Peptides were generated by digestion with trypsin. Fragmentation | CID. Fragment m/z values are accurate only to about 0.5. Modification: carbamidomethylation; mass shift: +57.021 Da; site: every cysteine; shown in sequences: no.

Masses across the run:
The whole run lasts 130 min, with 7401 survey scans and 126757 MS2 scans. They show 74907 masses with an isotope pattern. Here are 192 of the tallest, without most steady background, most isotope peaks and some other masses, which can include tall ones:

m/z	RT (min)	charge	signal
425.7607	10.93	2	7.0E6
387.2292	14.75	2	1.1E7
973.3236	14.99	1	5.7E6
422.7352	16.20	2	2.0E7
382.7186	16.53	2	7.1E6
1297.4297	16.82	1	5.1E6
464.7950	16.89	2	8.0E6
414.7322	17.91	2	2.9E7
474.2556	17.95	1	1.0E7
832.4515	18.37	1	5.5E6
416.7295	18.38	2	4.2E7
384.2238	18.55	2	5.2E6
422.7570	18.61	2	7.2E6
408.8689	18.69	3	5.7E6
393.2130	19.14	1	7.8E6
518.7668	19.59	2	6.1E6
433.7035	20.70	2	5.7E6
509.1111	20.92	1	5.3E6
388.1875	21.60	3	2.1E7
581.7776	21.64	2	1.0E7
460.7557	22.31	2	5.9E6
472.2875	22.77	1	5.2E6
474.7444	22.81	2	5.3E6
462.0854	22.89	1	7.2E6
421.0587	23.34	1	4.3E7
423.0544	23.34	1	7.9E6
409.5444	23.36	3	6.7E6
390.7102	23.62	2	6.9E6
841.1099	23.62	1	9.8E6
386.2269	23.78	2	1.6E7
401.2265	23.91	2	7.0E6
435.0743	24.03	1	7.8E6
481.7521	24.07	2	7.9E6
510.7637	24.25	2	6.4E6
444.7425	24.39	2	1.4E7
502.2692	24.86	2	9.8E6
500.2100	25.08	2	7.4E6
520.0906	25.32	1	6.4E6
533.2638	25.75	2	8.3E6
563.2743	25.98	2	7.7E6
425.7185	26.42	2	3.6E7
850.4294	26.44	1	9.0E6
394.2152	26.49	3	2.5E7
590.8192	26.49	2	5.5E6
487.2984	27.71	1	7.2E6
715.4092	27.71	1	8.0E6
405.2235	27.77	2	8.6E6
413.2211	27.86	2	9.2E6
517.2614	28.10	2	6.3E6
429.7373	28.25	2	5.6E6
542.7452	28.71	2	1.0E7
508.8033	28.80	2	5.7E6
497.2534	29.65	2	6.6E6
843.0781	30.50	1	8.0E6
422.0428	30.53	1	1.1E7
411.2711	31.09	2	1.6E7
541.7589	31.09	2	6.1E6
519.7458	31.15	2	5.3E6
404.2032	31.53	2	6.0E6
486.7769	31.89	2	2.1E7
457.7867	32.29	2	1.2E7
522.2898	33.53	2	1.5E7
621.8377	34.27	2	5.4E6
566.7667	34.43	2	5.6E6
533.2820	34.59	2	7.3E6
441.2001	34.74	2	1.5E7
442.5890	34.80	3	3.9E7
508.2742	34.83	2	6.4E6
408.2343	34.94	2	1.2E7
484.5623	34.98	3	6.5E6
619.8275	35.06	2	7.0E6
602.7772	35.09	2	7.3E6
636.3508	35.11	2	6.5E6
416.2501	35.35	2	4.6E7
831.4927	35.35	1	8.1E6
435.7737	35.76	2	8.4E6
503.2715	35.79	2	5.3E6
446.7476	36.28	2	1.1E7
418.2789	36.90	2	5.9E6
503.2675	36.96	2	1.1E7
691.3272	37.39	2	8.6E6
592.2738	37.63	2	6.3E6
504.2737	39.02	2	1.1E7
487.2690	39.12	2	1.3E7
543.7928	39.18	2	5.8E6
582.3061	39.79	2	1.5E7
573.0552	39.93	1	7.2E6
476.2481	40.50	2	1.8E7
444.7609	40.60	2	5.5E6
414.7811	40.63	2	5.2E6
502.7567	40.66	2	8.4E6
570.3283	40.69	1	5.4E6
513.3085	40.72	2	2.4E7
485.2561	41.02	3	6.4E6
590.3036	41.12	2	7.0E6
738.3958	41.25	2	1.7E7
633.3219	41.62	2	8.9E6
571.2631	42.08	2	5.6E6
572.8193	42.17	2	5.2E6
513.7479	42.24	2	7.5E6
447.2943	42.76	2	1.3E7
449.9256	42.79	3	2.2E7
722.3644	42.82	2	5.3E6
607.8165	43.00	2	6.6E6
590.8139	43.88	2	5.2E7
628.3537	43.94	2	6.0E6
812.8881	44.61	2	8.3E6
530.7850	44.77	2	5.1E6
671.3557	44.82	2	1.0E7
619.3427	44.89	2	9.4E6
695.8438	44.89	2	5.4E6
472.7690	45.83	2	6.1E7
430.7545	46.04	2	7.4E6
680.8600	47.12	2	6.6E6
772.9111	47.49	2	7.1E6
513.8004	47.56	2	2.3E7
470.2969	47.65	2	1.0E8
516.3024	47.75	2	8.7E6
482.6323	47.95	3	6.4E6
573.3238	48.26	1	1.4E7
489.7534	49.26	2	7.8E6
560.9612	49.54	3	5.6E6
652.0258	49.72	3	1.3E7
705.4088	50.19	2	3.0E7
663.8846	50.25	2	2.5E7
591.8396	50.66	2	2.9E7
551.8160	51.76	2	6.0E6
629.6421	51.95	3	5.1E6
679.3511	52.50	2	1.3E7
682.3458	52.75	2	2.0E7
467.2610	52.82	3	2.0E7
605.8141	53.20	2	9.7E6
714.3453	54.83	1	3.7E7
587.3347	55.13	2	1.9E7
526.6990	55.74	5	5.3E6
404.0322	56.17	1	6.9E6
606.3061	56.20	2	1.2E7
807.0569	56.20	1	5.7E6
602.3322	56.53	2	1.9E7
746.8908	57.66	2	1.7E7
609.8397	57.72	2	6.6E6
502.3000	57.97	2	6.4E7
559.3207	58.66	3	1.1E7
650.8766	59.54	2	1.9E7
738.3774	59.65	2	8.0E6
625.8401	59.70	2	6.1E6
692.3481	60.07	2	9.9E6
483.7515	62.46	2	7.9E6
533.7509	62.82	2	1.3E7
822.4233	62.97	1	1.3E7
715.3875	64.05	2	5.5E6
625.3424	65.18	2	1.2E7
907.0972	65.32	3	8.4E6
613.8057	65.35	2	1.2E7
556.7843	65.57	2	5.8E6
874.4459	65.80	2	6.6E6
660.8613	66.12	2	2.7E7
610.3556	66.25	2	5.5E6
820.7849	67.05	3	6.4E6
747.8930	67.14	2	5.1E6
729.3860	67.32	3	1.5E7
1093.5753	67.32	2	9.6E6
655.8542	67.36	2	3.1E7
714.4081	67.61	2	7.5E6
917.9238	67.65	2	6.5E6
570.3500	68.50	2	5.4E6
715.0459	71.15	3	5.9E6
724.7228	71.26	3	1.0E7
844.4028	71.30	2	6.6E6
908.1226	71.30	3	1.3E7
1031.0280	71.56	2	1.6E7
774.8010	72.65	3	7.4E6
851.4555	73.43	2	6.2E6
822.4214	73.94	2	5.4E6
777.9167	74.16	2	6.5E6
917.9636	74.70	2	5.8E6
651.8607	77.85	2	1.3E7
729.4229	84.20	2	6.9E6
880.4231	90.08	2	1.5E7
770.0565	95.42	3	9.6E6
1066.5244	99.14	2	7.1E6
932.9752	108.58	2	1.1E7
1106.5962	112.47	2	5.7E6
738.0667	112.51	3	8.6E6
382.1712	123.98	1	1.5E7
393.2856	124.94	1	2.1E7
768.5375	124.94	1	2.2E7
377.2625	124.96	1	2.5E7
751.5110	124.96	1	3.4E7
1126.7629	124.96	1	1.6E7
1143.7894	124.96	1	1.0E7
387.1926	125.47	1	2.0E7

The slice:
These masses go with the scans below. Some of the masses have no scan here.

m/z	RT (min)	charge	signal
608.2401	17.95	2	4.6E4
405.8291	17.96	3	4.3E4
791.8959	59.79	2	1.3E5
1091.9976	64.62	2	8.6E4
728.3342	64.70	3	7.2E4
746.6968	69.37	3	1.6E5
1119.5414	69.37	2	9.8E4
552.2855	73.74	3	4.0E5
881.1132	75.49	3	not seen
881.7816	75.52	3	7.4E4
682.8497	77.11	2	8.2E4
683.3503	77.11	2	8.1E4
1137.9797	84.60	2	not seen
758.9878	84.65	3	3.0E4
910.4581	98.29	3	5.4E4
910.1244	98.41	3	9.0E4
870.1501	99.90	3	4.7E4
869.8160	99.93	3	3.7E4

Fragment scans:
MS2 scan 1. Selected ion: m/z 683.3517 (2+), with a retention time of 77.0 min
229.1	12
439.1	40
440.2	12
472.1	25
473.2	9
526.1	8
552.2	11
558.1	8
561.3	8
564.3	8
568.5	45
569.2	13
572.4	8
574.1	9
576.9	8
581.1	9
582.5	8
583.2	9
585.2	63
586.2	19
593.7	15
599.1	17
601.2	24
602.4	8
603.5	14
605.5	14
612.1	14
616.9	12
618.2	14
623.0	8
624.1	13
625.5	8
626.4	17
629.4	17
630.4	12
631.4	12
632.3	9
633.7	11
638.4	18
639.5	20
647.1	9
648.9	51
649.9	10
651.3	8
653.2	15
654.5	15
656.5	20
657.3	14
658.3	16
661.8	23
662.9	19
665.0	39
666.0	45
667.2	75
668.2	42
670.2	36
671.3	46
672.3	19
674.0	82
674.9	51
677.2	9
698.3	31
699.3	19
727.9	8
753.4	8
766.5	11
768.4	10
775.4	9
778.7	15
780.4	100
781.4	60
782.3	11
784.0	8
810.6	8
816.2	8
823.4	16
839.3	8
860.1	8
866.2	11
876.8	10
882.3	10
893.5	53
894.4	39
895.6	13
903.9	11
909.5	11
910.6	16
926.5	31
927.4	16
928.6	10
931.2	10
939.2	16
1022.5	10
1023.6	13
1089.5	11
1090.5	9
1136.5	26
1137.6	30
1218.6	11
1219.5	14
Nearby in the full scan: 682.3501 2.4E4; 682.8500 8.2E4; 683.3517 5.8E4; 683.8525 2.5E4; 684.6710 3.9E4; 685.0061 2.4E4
Peak labels: [(439.1, "y3"), (552.2, "y4"), (667.2, "y5"), (780.4, "y6"), (893.5, "y7"), (1022.5, "y8"), (1136.5, "y9"), (625.5, "y10(2+)"), (229.1, "b2"), (472.1, "b4"), (585.2, "b5"), (698.3, "b6"), (926.5, "b8"), (1089.5, "b9"), (1218.6, "b10"), (674.0, "precursor-H2O(2+)"), (440.2, "y3 isotope"), (473.2, "b4 isotope"), (586.2, "b5 isotope"), (668.2, "y5 isotope"), (781.4, "y6 isotope"), (894.4, "y7 isotope"), (927.4, "b8 isotope"), (1090.5, "b9 isotope")]
Rank 1: DLNEILDIYEK selected as M+1 [0.99]

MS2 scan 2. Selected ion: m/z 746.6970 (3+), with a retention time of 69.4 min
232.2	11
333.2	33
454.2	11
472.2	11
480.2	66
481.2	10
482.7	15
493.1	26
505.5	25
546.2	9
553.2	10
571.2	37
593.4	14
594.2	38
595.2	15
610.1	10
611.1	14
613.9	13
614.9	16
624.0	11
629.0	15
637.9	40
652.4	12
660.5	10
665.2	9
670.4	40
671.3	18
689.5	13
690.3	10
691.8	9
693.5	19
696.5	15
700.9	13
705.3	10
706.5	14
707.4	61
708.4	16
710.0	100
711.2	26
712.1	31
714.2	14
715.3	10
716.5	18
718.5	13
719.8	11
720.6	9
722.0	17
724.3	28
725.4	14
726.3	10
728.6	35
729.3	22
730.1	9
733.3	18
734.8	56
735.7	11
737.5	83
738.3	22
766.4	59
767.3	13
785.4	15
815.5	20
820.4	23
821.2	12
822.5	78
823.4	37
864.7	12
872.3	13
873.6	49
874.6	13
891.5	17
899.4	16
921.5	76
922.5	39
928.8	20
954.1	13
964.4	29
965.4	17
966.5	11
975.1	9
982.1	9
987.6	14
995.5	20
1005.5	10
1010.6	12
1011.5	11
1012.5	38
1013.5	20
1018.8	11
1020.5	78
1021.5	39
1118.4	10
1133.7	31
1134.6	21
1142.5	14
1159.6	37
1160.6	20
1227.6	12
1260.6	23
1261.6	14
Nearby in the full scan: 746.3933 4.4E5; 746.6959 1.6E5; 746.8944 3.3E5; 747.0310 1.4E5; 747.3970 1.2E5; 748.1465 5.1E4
Peak labels: [(493.1, "y4"), (594.2, "y5"), (707.4, "y6"), (820.4, "y7"), (891.5, "y8"), (1005.5, "b11"), (1118.4, "b12"), (710.0, "b15(2+)"), (766.4, "b16(2+)"), (873.6, "b18(2+)"), (595.2, "y5 isotope"), (708.4, "y6 isotope"), (821.2, "y7 isotope")]
Rank 1: AAGDGTTCATVLTQAILTEGCK [0.90]

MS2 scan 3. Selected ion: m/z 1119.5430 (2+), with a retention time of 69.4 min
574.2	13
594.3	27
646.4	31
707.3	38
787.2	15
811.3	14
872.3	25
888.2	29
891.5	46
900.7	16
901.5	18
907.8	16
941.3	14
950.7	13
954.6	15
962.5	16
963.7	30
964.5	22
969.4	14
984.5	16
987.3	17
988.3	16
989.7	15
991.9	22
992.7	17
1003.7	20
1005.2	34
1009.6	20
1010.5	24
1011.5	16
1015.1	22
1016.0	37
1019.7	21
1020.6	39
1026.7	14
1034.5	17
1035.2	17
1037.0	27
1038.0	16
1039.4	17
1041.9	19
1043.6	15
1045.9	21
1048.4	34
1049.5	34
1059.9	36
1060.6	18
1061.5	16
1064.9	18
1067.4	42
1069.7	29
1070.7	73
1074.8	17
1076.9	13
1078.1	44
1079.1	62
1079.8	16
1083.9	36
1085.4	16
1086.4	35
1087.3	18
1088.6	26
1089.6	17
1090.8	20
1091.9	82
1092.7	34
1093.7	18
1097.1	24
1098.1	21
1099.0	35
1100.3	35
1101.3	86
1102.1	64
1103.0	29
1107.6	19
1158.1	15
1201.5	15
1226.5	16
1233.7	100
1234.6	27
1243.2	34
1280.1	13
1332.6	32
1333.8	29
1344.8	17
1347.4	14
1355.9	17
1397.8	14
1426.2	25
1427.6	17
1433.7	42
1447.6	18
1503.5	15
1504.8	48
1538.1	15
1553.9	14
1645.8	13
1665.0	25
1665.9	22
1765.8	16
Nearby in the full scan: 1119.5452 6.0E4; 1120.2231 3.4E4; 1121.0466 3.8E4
The same neutral mass as scan 2, in a different charge state and at about the same time. The peaks in common include scan 2's y5, y6 and y8.
Peak labels: [(594.3, "y5"), (707.3, "y6"), (891.5, "y8"), (1233.7, "y11"), (1332.6, "y12"), (1433.7, "y13"), (1504.8, "y14"), (1765.8, "y16"), (962.5, "y18(2+)"), (1048.4, "y20(2+)"), (1083.9, "y21(2+)"), (574.2, "b7"), (787.2, "b9-H2O"), (987.3, "b11-H2O"), (1201.5, "b13-H2O"), (1234.6, "y11 isotope"), (1333.8, "y12 isotope")]
Rank 1: AAGDGTTCATVLTQAILTEGCK [0.99]

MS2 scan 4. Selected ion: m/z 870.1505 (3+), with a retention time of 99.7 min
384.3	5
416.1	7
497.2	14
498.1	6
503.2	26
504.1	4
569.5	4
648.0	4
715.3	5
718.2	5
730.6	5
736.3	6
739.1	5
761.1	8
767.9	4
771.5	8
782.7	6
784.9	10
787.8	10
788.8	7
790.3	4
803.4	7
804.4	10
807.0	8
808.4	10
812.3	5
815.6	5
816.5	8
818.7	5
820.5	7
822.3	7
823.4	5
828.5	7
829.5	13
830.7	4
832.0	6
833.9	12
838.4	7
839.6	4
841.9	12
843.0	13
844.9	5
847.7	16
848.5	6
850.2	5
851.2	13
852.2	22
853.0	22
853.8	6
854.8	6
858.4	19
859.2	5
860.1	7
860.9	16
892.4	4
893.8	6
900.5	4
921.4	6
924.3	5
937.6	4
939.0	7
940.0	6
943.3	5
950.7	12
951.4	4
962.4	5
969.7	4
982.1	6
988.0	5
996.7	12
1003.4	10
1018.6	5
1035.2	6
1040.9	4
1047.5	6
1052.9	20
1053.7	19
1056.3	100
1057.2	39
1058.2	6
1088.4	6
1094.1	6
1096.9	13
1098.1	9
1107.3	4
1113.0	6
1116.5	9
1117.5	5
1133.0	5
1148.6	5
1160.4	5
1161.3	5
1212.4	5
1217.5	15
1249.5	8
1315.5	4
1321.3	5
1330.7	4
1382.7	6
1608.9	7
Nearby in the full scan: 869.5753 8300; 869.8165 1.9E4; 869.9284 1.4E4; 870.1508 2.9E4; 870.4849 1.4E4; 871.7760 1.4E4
Peak labels: [(416.1, "y3"), (503.2, "y4"), (858.4, "y7"), (900.5, "y17(2+)"), (1056.3, "y20(2+)"), (384.3, "b4"), (497.2, "b5"), (996.7, "b20(2+)"), (1052.9, "b21(2+)"), (1096.9, "b22(2+)"), (1217.5, "b24(2+)"), (787.8, "b16-H2O(2+) or b16-NH3(2+)"), (808.4, "b8 or y15(2+)"), (498.1, "b5 isotope"), (504.1, "y4 isotope"), (859.2, "y7 isotope")]
Rank 1: ALQAIPTIIADNAALDSAELISQLR selected as M+1 [0.90]

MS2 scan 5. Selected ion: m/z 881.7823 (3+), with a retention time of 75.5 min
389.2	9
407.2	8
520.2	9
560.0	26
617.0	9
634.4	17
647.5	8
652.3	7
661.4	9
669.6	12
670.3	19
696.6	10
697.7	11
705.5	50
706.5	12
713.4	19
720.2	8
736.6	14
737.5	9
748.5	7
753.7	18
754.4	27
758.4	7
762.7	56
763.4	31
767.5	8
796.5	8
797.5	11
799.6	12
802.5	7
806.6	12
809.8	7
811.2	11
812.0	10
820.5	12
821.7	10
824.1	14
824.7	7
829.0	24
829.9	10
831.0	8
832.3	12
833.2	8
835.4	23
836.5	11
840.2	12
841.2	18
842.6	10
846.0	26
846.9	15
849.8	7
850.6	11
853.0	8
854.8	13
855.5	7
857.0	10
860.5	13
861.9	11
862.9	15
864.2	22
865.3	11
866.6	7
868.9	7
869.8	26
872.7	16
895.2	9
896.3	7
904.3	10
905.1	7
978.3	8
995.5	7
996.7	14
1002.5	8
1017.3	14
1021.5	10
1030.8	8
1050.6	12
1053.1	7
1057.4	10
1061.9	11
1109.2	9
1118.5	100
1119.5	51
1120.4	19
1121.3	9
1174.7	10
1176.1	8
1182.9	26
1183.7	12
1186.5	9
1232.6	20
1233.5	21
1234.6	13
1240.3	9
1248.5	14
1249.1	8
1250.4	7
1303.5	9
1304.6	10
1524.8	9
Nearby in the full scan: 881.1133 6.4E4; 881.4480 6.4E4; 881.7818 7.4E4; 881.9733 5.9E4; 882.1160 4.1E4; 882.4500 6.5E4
Peak labels: [(407.2, "y3"), (520.2, "y4"), (720.2, "y6"), (835.4, "y7"), (1021.5, "y9"), (1118.5, "y10"), (1232.6, "y11"), (617.0, "y11(2+)"), (1303.5, "y12"), (652.3, "y12(2+)"), (824.1, "y16(2+)"), (797.5, "b7"), (995.5, "b9"), (634.4, "b12(2+)"), (705.5, "b14(2+)"), (762.7, "b15(2+)"), (811.2, "b16(2+)"), (854.8, "b17(2+)"), (904.3, "b18(2+)"), (1248.5, "b24(2+)"), (389.2, "y3-H2O"), (836.5, "y7 isotope"), (1119.5, "y10 isotope")]
Rank 1: NFGHIDIVVSNAAANPSVDSILEMK selected as M+2 [0.95]

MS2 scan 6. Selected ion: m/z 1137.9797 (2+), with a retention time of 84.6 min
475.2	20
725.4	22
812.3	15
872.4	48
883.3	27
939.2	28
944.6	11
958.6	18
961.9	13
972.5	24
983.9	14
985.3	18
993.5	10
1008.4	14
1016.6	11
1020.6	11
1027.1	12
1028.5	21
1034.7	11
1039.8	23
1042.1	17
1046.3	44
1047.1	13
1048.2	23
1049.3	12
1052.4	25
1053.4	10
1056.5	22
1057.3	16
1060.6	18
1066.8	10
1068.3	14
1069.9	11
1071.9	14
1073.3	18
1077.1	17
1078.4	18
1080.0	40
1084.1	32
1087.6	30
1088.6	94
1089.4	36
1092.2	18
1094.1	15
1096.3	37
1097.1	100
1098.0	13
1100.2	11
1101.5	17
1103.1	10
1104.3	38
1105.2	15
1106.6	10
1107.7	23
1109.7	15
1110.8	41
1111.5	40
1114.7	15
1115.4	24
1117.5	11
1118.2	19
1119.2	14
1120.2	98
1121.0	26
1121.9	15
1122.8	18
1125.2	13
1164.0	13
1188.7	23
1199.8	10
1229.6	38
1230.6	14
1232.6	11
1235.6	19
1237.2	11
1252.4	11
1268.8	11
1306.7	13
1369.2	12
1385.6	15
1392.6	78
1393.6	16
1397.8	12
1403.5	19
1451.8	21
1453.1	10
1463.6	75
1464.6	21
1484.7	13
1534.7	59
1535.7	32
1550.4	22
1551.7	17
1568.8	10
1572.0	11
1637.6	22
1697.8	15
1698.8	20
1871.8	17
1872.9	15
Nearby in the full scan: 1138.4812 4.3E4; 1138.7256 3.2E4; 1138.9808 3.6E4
Peak labels: [(475.2, "y4"), (725.4, "y6"), (872.4, "y7"), (1229.6, "y10"), (1392.6, "y11"), (1463.6, "y12"), (1534.7, "y13"), (1697.8, "y14"), (812.3, "b7"), (883.3, "b8"), (1046.3, "b9"), (1403.5, "b12"), (1637.6, "b14"), (1871.8, "b16"), (1028.5, "b9-H2O"), (1385.6, "b12-H2O"), (1047.1, "b9 isotope"), (1230.6, "y10 isotope"), (1393.6, "y11 isotope"), (1464.6, "y12 isotope"), (1535.7, "y13 isotope"), (1872.9, "b16 isotope")]
Rank 1: FDDEAYAAYDELFSYACPK [0.99]

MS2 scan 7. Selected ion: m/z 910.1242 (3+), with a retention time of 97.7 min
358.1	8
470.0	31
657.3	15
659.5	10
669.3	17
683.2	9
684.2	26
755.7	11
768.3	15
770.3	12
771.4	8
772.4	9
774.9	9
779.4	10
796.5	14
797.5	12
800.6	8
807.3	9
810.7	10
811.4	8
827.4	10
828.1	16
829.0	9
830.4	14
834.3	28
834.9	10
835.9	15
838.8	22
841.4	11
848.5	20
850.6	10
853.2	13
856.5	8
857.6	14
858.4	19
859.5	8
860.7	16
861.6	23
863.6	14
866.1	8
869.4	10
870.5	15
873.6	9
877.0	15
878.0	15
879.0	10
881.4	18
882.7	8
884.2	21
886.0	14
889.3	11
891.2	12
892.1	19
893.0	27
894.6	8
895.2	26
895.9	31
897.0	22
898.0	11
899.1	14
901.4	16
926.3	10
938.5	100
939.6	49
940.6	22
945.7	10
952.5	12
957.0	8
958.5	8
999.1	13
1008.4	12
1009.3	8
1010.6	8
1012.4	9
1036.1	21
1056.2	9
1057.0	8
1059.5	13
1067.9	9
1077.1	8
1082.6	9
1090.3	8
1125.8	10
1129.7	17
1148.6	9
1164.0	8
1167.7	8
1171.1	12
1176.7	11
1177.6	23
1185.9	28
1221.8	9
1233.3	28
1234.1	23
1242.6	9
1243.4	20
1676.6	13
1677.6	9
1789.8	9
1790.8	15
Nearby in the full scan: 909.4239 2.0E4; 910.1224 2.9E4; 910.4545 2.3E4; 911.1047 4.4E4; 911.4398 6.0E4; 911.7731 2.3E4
Peak labels: [(358.1, "y3"), (657.3, "y6"), (841.4, "y8"), (938.5, "y9"), (470.0, "y9(2+)"), (779.4, "y14(2+)"), (860.7, "y15(2+)"), (945.7, "y17(2+)"), (1067.9, "y19(2+)"), (1233.3, "y22(2+)"), (1008.4, "b9"), (774.9, "b13(2+)"), (1676.6, "b14"), (838.8, "b14(2+)"), (1789.8, "b15"), (895.9, "b15(2+)"), (1036.1, "b18(2+)"), (1185.9, "b21(2+)"), (1242.6, "b22(2+)"), (939.6, "y9 isotope"), (1009.3, "b9 isotope"), (1677.6, "b14 isotope")]
Rank 1: DFSEDLMAVYDFDKIPALVSLNPK selected as M+1 [0.99]

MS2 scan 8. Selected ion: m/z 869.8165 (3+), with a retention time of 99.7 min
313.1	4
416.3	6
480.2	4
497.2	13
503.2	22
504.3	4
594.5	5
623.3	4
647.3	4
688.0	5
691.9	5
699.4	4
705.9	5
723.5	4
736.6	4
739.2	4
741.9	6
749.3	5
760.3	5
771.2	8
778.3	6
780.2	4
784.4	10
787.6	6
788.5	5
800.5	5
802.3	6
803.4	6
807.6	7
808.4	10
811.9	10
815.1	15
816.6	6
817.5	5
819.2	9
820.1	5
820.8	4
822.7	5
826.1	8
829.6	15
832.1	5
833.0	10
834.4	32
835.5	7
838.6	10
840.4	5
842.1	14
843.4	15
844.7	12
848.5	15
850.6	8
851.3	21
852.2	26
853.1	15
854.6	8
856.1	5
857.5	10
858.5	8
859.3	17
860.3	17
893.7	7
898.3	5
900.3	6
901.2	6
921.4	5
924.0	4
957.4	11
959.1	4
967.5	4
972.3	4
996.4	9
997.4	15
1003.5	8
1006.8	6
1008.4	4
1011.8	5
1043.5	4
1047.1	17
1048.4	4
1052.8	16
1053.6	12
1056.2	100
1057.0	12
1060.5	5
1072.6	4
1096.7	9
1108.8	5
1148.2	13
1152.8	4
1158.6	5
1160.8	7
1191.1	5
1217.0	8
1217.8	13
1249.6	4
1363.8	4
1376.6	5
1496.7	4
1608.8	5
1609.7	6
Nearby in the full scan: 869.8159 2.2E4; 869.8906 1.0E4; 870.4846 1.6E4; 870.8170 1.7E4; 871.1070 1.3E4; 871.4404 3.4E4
Peak labels: [(416.3, "y3"), (503.2, "y4"), (957.4, "y18(2+)"), (1056.2, "y20(2+)"), (1148.2, "y22(2+)"), (313.1, "b3"), (497.2, "b5"), (594.5, "b6"), (1363.8, "b14"), (996.4, "b20(2+)"), (1096.7, "b22(2+)"), (1160.8, "b23(2+)"), (1217.0, "b24(2+)"), (1047.1, "y20-H2O(2+)"), (480.2, "b5-NH3"), (808.4, "b8 or y15(2+)"), (504.3, "y4 isotope")]
Rank 1: ALQAIPTIIADNAALDSAELISQLR [0.90]

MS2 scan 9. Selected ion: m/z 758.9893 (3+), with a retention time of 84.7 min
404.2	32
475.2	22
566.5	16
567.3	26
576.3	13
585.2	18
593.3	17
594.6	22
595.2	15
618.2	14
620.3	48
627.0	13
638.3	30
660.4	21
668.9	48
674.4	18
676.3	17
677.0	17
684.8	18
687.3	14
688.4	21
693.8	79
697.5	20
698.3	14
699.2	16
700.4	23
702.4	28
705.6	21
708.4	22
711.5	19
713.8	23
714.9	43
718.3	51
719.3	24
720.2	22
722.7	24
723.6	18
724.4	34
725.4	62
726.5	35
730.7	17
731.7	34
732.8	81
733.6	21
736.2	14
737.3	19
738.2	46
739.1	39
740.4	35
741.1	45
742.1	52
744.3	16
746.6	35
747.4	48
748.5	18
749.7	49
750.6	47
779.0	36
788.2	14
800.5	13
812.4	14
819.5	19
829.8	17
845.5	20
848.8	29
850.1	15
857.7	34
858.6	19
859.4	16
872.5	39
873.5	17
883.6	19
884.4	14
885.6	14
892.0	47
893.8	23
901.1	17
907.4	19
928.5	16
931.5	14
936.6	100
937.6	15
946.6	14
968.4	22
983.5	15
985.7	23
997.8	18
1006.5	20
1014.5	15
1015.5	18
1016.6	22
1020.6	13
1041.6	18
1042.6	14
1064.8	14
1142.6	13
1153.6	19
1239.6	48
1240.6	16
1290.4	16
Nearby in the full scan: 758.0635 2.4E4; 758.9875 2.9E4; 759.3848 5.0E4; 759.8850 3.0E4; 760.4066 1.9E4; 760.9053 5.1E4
Same neutral mass as scan 6, at another charge and at about the same time. Shared peaks include that scan's b7, y4, y6 and y7.
Peak labels: [(404.2, "y3"), (475.2, "y4"), (638.3, "y5"), (725.4, "y6"), (872.5, "y7"), (732.8, "y12(2+)"), (741.1, "b6"), (812.4, "b7"), (1290.4, "b11"), (702.4, "b12(2+)"), (819.5, "b14(2+)"), (901.1, "b15(2+)"), (936.6, "b16(2+)"), (1016.6, "b17(2+)"), (620.3, "y5-H2O"), (892.0, "b15-H2O(2+)"), (1064.8, "y18(2+) or b18(2+)"), (726.5, "y6 isotope"), (873.5, "y7 isotope")]
Rank 1: FDDEAYAAYDELFSYACPK [0.99]

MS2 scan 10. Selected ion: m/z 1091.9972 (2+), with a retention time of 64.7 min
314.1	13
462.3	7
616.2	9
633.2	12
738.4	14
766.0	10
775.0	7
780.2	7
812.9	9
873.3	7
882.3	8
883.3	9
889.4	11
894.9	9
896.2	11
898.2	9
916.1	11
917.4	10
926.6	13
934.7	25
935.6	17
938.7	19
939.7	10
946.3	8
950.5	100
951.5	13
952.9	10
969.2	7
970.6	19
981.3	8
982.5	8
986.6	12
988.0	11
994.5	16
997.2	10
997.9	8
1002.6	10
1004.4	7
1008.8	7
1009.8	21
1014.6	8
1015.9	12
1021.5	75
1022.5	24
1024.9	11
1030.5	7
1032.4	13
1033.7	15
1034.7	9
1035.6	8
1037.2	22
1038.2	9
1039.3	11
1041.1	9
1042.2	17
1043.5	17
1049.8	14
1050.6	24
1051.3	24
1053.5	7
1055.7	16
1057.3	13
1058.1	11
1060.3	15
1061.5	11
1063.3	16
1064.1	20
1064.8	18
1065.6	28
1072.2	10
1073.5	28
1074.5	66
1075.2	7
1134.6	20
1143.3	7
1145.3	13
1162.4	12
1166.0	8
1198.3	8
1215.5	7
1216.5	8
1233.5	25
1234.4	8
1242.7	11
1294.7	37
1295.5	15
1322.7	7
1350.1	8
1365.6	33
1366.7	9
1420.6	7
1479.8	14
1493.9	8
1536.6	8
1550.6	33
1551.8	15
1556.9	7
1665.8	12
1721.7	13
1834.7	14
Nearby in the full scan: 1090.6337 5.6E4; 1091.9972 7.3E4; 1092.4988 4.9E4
Peak labels: [(462.3, "y4"), (738.4, "y6"), (950.5, "y8"), (1021.5, "y9"), (1134.6, "y10"), (1294.7, "y11"), (1365.6, "y12"), (1550.6, "y14"), (1665.8, "y15"), (970.6, "y17(2+)"), (633.2, "b5"), (889.4, "b8"), (1162.4, "b10"), (1233.5, "b11"), (1721.7, "b15"), (1834.7, "b16"), (1004.4, "y9-NH3"), (1145.3, "b10-NH3"), (1215.5, "b11-H2O"), (1216.5, "b11-NH3"), (951.5, "y8 isotope"), (1022.5, "y9 isotope"), (1234.4, "b11 isotope"), (1295.5, "y11 isotope"), (1366.7, "y12 isotope"), (1551.8, "y14 isotope")]
Rank 1: WGCNN(+0.98)GQACIAPDYIITTK [0.95]

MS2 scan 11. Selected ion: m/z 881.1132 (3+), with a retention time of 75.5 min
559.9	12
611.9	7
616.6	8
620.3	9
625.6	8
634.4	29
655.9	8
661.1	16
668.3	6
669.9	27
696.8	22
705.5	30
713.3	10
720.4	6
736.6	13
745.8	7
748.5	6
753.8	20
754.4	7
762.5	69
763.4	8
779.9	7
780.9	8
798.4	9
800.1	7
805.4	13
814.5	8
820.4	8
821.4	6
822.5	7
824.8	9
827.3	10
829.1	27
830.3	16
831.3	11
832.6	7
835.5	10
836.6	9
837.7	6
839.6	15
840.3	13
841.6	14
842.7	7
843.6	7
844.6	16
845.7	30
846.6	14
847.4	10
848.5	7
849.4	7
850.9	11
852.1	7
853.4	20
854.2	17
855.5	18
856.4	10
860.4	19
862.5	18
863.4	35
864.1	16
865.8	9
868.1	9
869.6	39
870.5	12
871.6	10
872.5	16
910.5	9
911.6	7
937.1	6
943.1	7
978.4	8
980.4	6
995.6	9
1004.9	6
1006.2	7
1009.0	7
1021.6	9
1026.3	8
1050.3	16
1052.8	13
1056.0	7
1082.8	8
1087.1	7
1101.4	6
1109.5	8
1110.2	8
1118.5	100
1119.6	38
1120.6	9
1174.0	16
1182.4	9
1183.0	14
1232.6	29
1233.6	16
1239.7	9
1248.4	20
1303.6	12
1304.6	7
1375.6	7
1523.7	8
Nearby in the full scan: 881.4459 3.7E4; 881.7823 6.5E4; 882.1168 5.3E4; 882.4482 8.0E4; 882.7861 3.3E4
Peak labels: [(720.4, "y6"), (835.5, "y7"), (1021.6, "y9"), (1118.5, "y10"), (559.9, "y10(2+)"), (1232.6, "y11"), (1303.6, "y12"), (995.6, "b9"), (634.4, "b12(2+)"), (669.9, "b13(2+)"), (705.5, "b14(2+)"), (1523.7, "b15"), (762.5, "b15(2+)"), (1248.4, "b24(2+)"), (978.4, "b9-NH3"), (845.7, "b17-H2O(2+)"), (1119.6, "y10 isotope"), (1233.6, "y11 isotope"), (1304.6, "y12 isotope")]
Rank 1: NFGHIDIVVSNAAANPSVDSILEMK [0.99]

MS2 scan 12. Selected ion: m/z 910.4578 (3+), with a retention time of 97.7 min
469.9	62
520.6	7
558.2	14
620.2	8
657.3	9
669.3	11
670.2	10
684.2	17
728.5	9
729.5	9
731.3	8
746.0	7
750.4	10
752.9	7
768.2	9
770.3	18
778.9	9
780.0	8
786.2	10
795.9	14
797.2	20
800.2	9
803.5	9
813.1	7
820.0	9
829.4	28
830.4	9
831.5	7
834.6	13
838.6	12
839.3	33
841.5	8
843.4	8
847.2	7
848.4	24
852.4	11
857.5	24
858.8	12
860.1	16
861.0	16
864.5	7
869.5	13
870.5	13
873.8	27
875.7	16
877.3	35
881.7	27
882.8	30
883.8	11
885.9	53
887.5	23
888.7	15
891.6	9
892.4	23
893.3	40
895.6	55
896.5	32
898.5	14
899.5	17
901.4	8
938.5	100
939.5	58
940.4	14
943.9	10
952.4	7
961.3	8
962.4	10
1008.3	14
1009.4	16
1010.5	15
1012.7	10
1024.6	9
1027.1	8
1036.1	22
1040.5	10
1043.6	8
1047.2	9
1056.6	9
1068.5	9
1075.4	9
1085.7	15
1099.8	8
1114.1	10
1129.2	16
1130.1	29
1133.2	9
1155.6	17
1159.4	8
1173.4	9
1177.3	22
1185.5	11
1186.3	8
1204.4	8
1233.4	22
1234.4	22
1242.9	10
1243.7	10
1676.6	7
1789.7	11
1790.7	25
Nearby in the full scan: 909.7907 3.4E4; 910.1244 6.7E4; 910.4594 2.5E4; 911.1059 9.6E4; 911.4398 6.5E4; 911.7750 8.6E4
Peak labels: [(558.2, "y5"), (657.3, "y6"), (841.5, "y8"), (938.5, "y9"), (469.9, "y9(2+)"), (778.9, "y14(2+)"), (1233.4, "y22(2+)"), (1008.3, "b9"), (1676.6, "b14"), (839.3, "b14(2+)"), (1789.7, "b15"), (895.6, "b15(2+)"), (943.9, "b16(2+)"), (1036.1, "b18(2+)"), (1085.7, "b19(2+)"), (1129.2, "b20(2+)"), (1185.5, "b21(2+)"), (1242.9, "b22(2+)"), (1027.1, "b18-H2O(2+)"), (939.5, "y9 isotope")]
Rank 1: DFSEDLMAVYDFDKIPALVSLNPK selected as M+2 [0.99]

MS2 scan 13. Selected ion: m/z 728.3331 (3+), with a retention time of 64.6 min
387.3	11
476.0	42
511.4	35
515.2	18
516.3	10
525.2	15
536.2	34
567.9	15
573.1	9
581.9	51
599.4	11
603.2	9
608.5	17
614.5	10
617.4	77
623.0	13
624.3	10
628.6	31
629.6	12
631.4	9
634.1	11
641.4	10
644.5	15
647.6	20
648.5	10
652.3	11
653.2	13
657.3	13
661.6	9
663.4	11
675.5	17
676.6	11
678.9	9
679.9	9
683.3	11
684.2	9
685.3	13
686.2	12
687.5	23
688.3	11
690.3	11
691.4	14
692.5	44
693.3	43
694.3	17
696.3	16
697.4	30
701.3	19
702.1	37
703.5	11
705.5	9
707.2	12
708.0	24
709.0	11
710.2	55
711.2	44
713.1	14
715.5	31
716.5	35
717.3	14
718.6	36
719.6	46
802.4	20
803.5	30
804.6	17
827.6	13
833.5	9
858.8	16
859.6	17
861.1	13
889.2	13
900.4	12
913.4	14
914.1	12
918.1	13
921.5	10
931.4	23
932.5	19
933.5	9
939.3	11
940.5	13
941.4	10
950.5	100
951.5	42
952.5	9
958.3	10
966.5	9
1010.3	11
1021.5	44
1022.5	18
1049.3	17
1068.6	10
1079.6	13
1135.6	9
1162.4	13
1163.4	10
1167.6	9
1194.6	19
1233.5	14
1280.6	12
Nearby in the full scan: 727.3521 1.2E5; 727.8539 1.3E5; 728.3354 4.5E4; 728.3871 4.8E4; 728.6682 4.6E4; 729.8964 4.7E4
The same neutral mass as scan 10, at another charge and at about the same time. Shared peaks include that scan's b8, b10, b11, y8 and y9.
Peak labels: [(950.5, "y8"), (476.0, "y8(2+)"), (1021.5, "y9"), (511.4, "y9(2+)"), (567.9, "y10(2+)"), (683.3, "y12(2+)"), (833.5, "y15(2+)"), (690.3, "b6"), (889.2, "b8"), (1049.3, "b9"), (525.2, "b9(2+)"), (1162.4, "b10"), (581.9, "b10(2+)"), (1233.5, "b11"), (617.4, "b11(2+)"), (918.1, "b16(2+)"), (951.5, "y8 isotope"), (1022.5, "y9 isotope"), (1163.4, "b10 isotope")]
Rank 1: WGCNN(+0.98)GQACIAPDYIITTK [0.85]

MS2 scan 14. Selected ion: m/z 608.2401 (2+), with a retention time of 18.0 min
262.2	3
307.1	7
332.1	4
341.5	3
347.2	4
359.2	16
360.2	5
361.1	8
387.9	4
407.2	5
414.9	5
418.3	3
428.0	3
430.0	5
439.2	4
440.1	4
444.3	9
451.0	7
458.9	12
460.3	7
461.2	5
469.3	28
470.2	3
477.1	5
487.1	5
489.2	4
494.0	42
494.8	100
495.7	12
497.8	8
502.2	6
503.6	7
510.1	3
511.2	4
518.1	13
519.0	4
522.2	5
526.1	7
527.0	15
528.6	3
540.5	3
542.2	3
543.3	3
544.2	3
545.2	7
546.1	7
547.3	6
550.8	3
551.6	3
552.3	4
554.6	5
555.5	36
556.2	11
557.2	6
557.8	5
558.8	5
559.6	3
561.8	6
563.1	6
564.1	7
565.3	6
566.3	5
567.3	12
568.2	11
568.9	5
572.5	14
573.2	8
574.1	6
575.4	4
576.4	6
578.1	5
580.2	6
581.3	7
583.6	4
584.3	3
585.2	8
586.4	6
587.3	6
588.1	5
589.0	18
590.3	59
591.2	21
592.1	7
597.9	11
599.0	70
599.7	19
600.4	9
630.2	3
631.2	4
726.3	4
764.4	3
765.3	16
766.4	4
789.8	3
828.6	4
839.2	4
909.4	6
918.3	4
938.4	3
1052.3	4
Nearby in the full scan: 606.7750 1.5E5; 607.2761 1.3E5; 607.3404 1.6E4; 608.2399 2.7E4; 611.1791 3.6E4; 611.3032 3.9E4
Peak labels: [(307.1, "y2"), (444.3, "y3"), (545.2, "y4"), (765.3, "y6"), (469.3, "y8(2+)"), (909.4, "b8"), (599.0, "precursor-H2O(2+)"), (766.4, "y6 isotope")]
Rank 1: YDGDGYTHCK [0.98]

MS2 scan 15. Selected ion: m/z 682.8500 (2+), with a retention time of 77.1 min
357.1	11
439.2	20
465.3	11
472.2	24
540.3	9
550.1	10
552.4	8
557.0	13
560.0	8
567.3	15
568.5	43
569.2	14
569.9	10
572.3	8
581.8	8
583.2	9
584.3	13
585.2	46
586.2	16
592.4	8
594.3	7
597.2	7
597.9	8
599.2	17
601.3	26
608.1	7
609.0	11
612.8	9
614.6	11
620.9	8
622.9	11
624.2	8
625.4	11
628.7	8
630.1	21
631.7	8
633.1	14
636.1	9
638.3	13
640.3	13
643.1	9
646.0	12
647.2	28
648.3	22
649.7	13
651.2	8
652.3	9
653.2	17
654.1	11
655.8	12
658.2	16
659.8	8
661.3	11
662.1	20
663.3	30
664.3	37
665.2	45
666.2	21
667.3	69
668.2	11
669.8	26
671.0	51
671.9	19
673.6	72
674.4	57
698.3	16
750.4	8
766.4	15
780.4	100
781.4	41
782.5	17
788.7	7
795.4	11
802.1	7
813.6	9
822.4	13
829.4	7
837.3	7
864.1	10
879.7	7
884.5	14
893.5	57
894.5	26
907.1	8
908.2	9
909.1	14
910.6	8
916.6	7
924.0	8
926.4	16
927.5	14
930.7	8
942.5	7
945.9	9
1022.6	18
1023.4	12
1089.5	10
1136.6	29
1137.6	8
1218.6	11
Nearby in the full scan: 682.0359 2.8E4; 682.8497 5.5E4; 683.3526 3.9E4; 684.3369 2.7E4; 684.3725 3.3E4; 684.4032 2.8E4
Peak labels: [(439.2, "y3"), (552.4, "y4"), (667.3, "y5"), (780.4, "y6"), (893.5, "y7"), (1022.6, "y8"), (1136.6, "y9"), (625.4, "y10(2+)"), (472.2, "b4"), (585.2, "b5"), (698.3, "b6"), (926.4, "b8"), (1089.5, "b9"), (1218.6, "b10"), (673.6, "precursor-H2O(2+)"), (586.2, "b5 isotope"), (668.2, "y5 isotope"), (781.4, "y6 isotope"), (894.5, "y7 isotope"), (1023.4, "y8 isotope"), (1137.6, "y9 isotope")]
Rank 1: DLNEILDIYEK [0.99]

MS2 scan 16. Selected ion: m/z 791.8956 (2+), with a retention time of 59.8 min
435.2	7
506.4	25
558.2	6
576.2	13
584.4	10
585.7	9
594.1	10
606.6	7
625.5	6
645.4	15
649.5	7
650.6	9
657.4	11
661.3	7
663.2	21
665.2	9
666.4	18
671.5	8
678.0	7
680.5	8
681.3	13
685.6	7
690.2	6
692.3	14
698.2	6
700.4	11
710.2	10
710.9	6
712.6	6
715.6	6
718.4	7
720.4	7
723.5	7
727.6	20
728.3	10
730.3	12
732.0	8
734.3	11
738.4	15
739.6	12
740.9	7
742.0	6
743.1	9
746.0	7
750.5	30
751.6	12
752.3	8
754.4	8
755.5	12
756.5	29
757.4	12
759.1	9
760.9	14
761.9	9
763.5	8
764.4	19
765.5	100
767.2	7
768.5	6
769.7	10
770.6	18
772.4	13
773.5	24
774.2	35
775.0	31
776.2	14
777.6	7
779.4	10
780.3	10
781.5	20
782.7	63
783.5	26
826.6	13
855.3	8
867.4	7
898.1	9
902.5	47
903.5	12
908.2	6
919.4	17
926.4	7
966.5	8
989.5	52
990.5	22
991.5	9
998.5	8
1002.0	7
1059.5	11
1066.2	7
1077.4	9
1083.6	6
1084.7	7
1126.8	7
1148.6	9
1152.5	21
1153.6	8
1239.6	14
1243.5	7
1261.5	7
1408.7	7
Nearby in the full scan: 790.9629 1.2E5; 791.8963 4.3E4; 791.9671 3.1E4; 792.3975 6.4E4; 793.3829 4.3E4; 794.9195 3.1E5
Peak labels: [(435.2, "y3"), (506.4, "y4"), (902.5, "y8"), (989.5, "y9"), (1152.5, "y10"), (1239.6, "y11"), (692.3, "y13(2+)"), (763.5, "y15(2+)"), (594.1, "b7"), (681.3, "b8"), (1077.4, "b12"), (1148.6, "b13"), (1261.5, "b14"), (1408.7, "b15"), (576.2, "b7-H2O"), (663.2, "b8-H2O"), (1059.5, "b12-H2O"), (1243.5, "b14-H2O"), (782.7, "precursor-H2O(2+)"), (903.5, "y8 isotope"), (990.5, "y9 isotope"), (1153.6, "y10 isotope")]
Rank 1: GAASGSYSPEGIALFR [0.99]

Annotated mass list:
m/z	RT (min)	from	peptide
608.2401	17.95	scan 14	YDGDGYTHCK
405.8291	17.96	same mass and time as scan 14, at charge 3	YDGDGYTHCK
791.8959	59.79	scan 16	GAASGSYSPEGIALFR
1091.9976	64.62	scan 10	WGCNN(+0.98)GQACIAPDYIITTK
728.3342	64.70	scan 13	WGCNN(+0.98)GQACIAPDYIITTK
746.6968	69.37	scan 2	AAGDGTTCATVLTQAILTEGCK
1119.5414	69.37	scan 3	AAGDGTTCATVLTQAILTEGCK
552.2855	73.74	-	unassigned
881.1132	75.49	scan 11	NFGHIDIVVSNAAANPSVDSILEMK
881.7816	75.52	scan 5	NFGHIDIVVSNAAANPSVDSILEMK selected as M+2
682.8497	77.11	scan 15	DLNEILDIYEK
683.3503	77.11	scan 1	DLNEILDIYEK selected as M+1
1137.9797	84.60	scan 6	FDDEAYAAYDELFSYACPK
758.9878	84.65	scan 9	FDDEAYAAYDELFSYACPK
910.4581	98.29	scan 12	DFSEDLMAVYDFDKIPALVSLNPK selected as M+2
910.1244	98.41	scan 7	DFSEDLMAVYDFDKIPALVSLNPK selected as M+1
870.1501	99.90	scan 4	ALQAIPTIIADNAALDSAELISQLR selected as M+1
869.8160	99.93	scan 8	ALQAIPTIIADNAALDSAELISQLR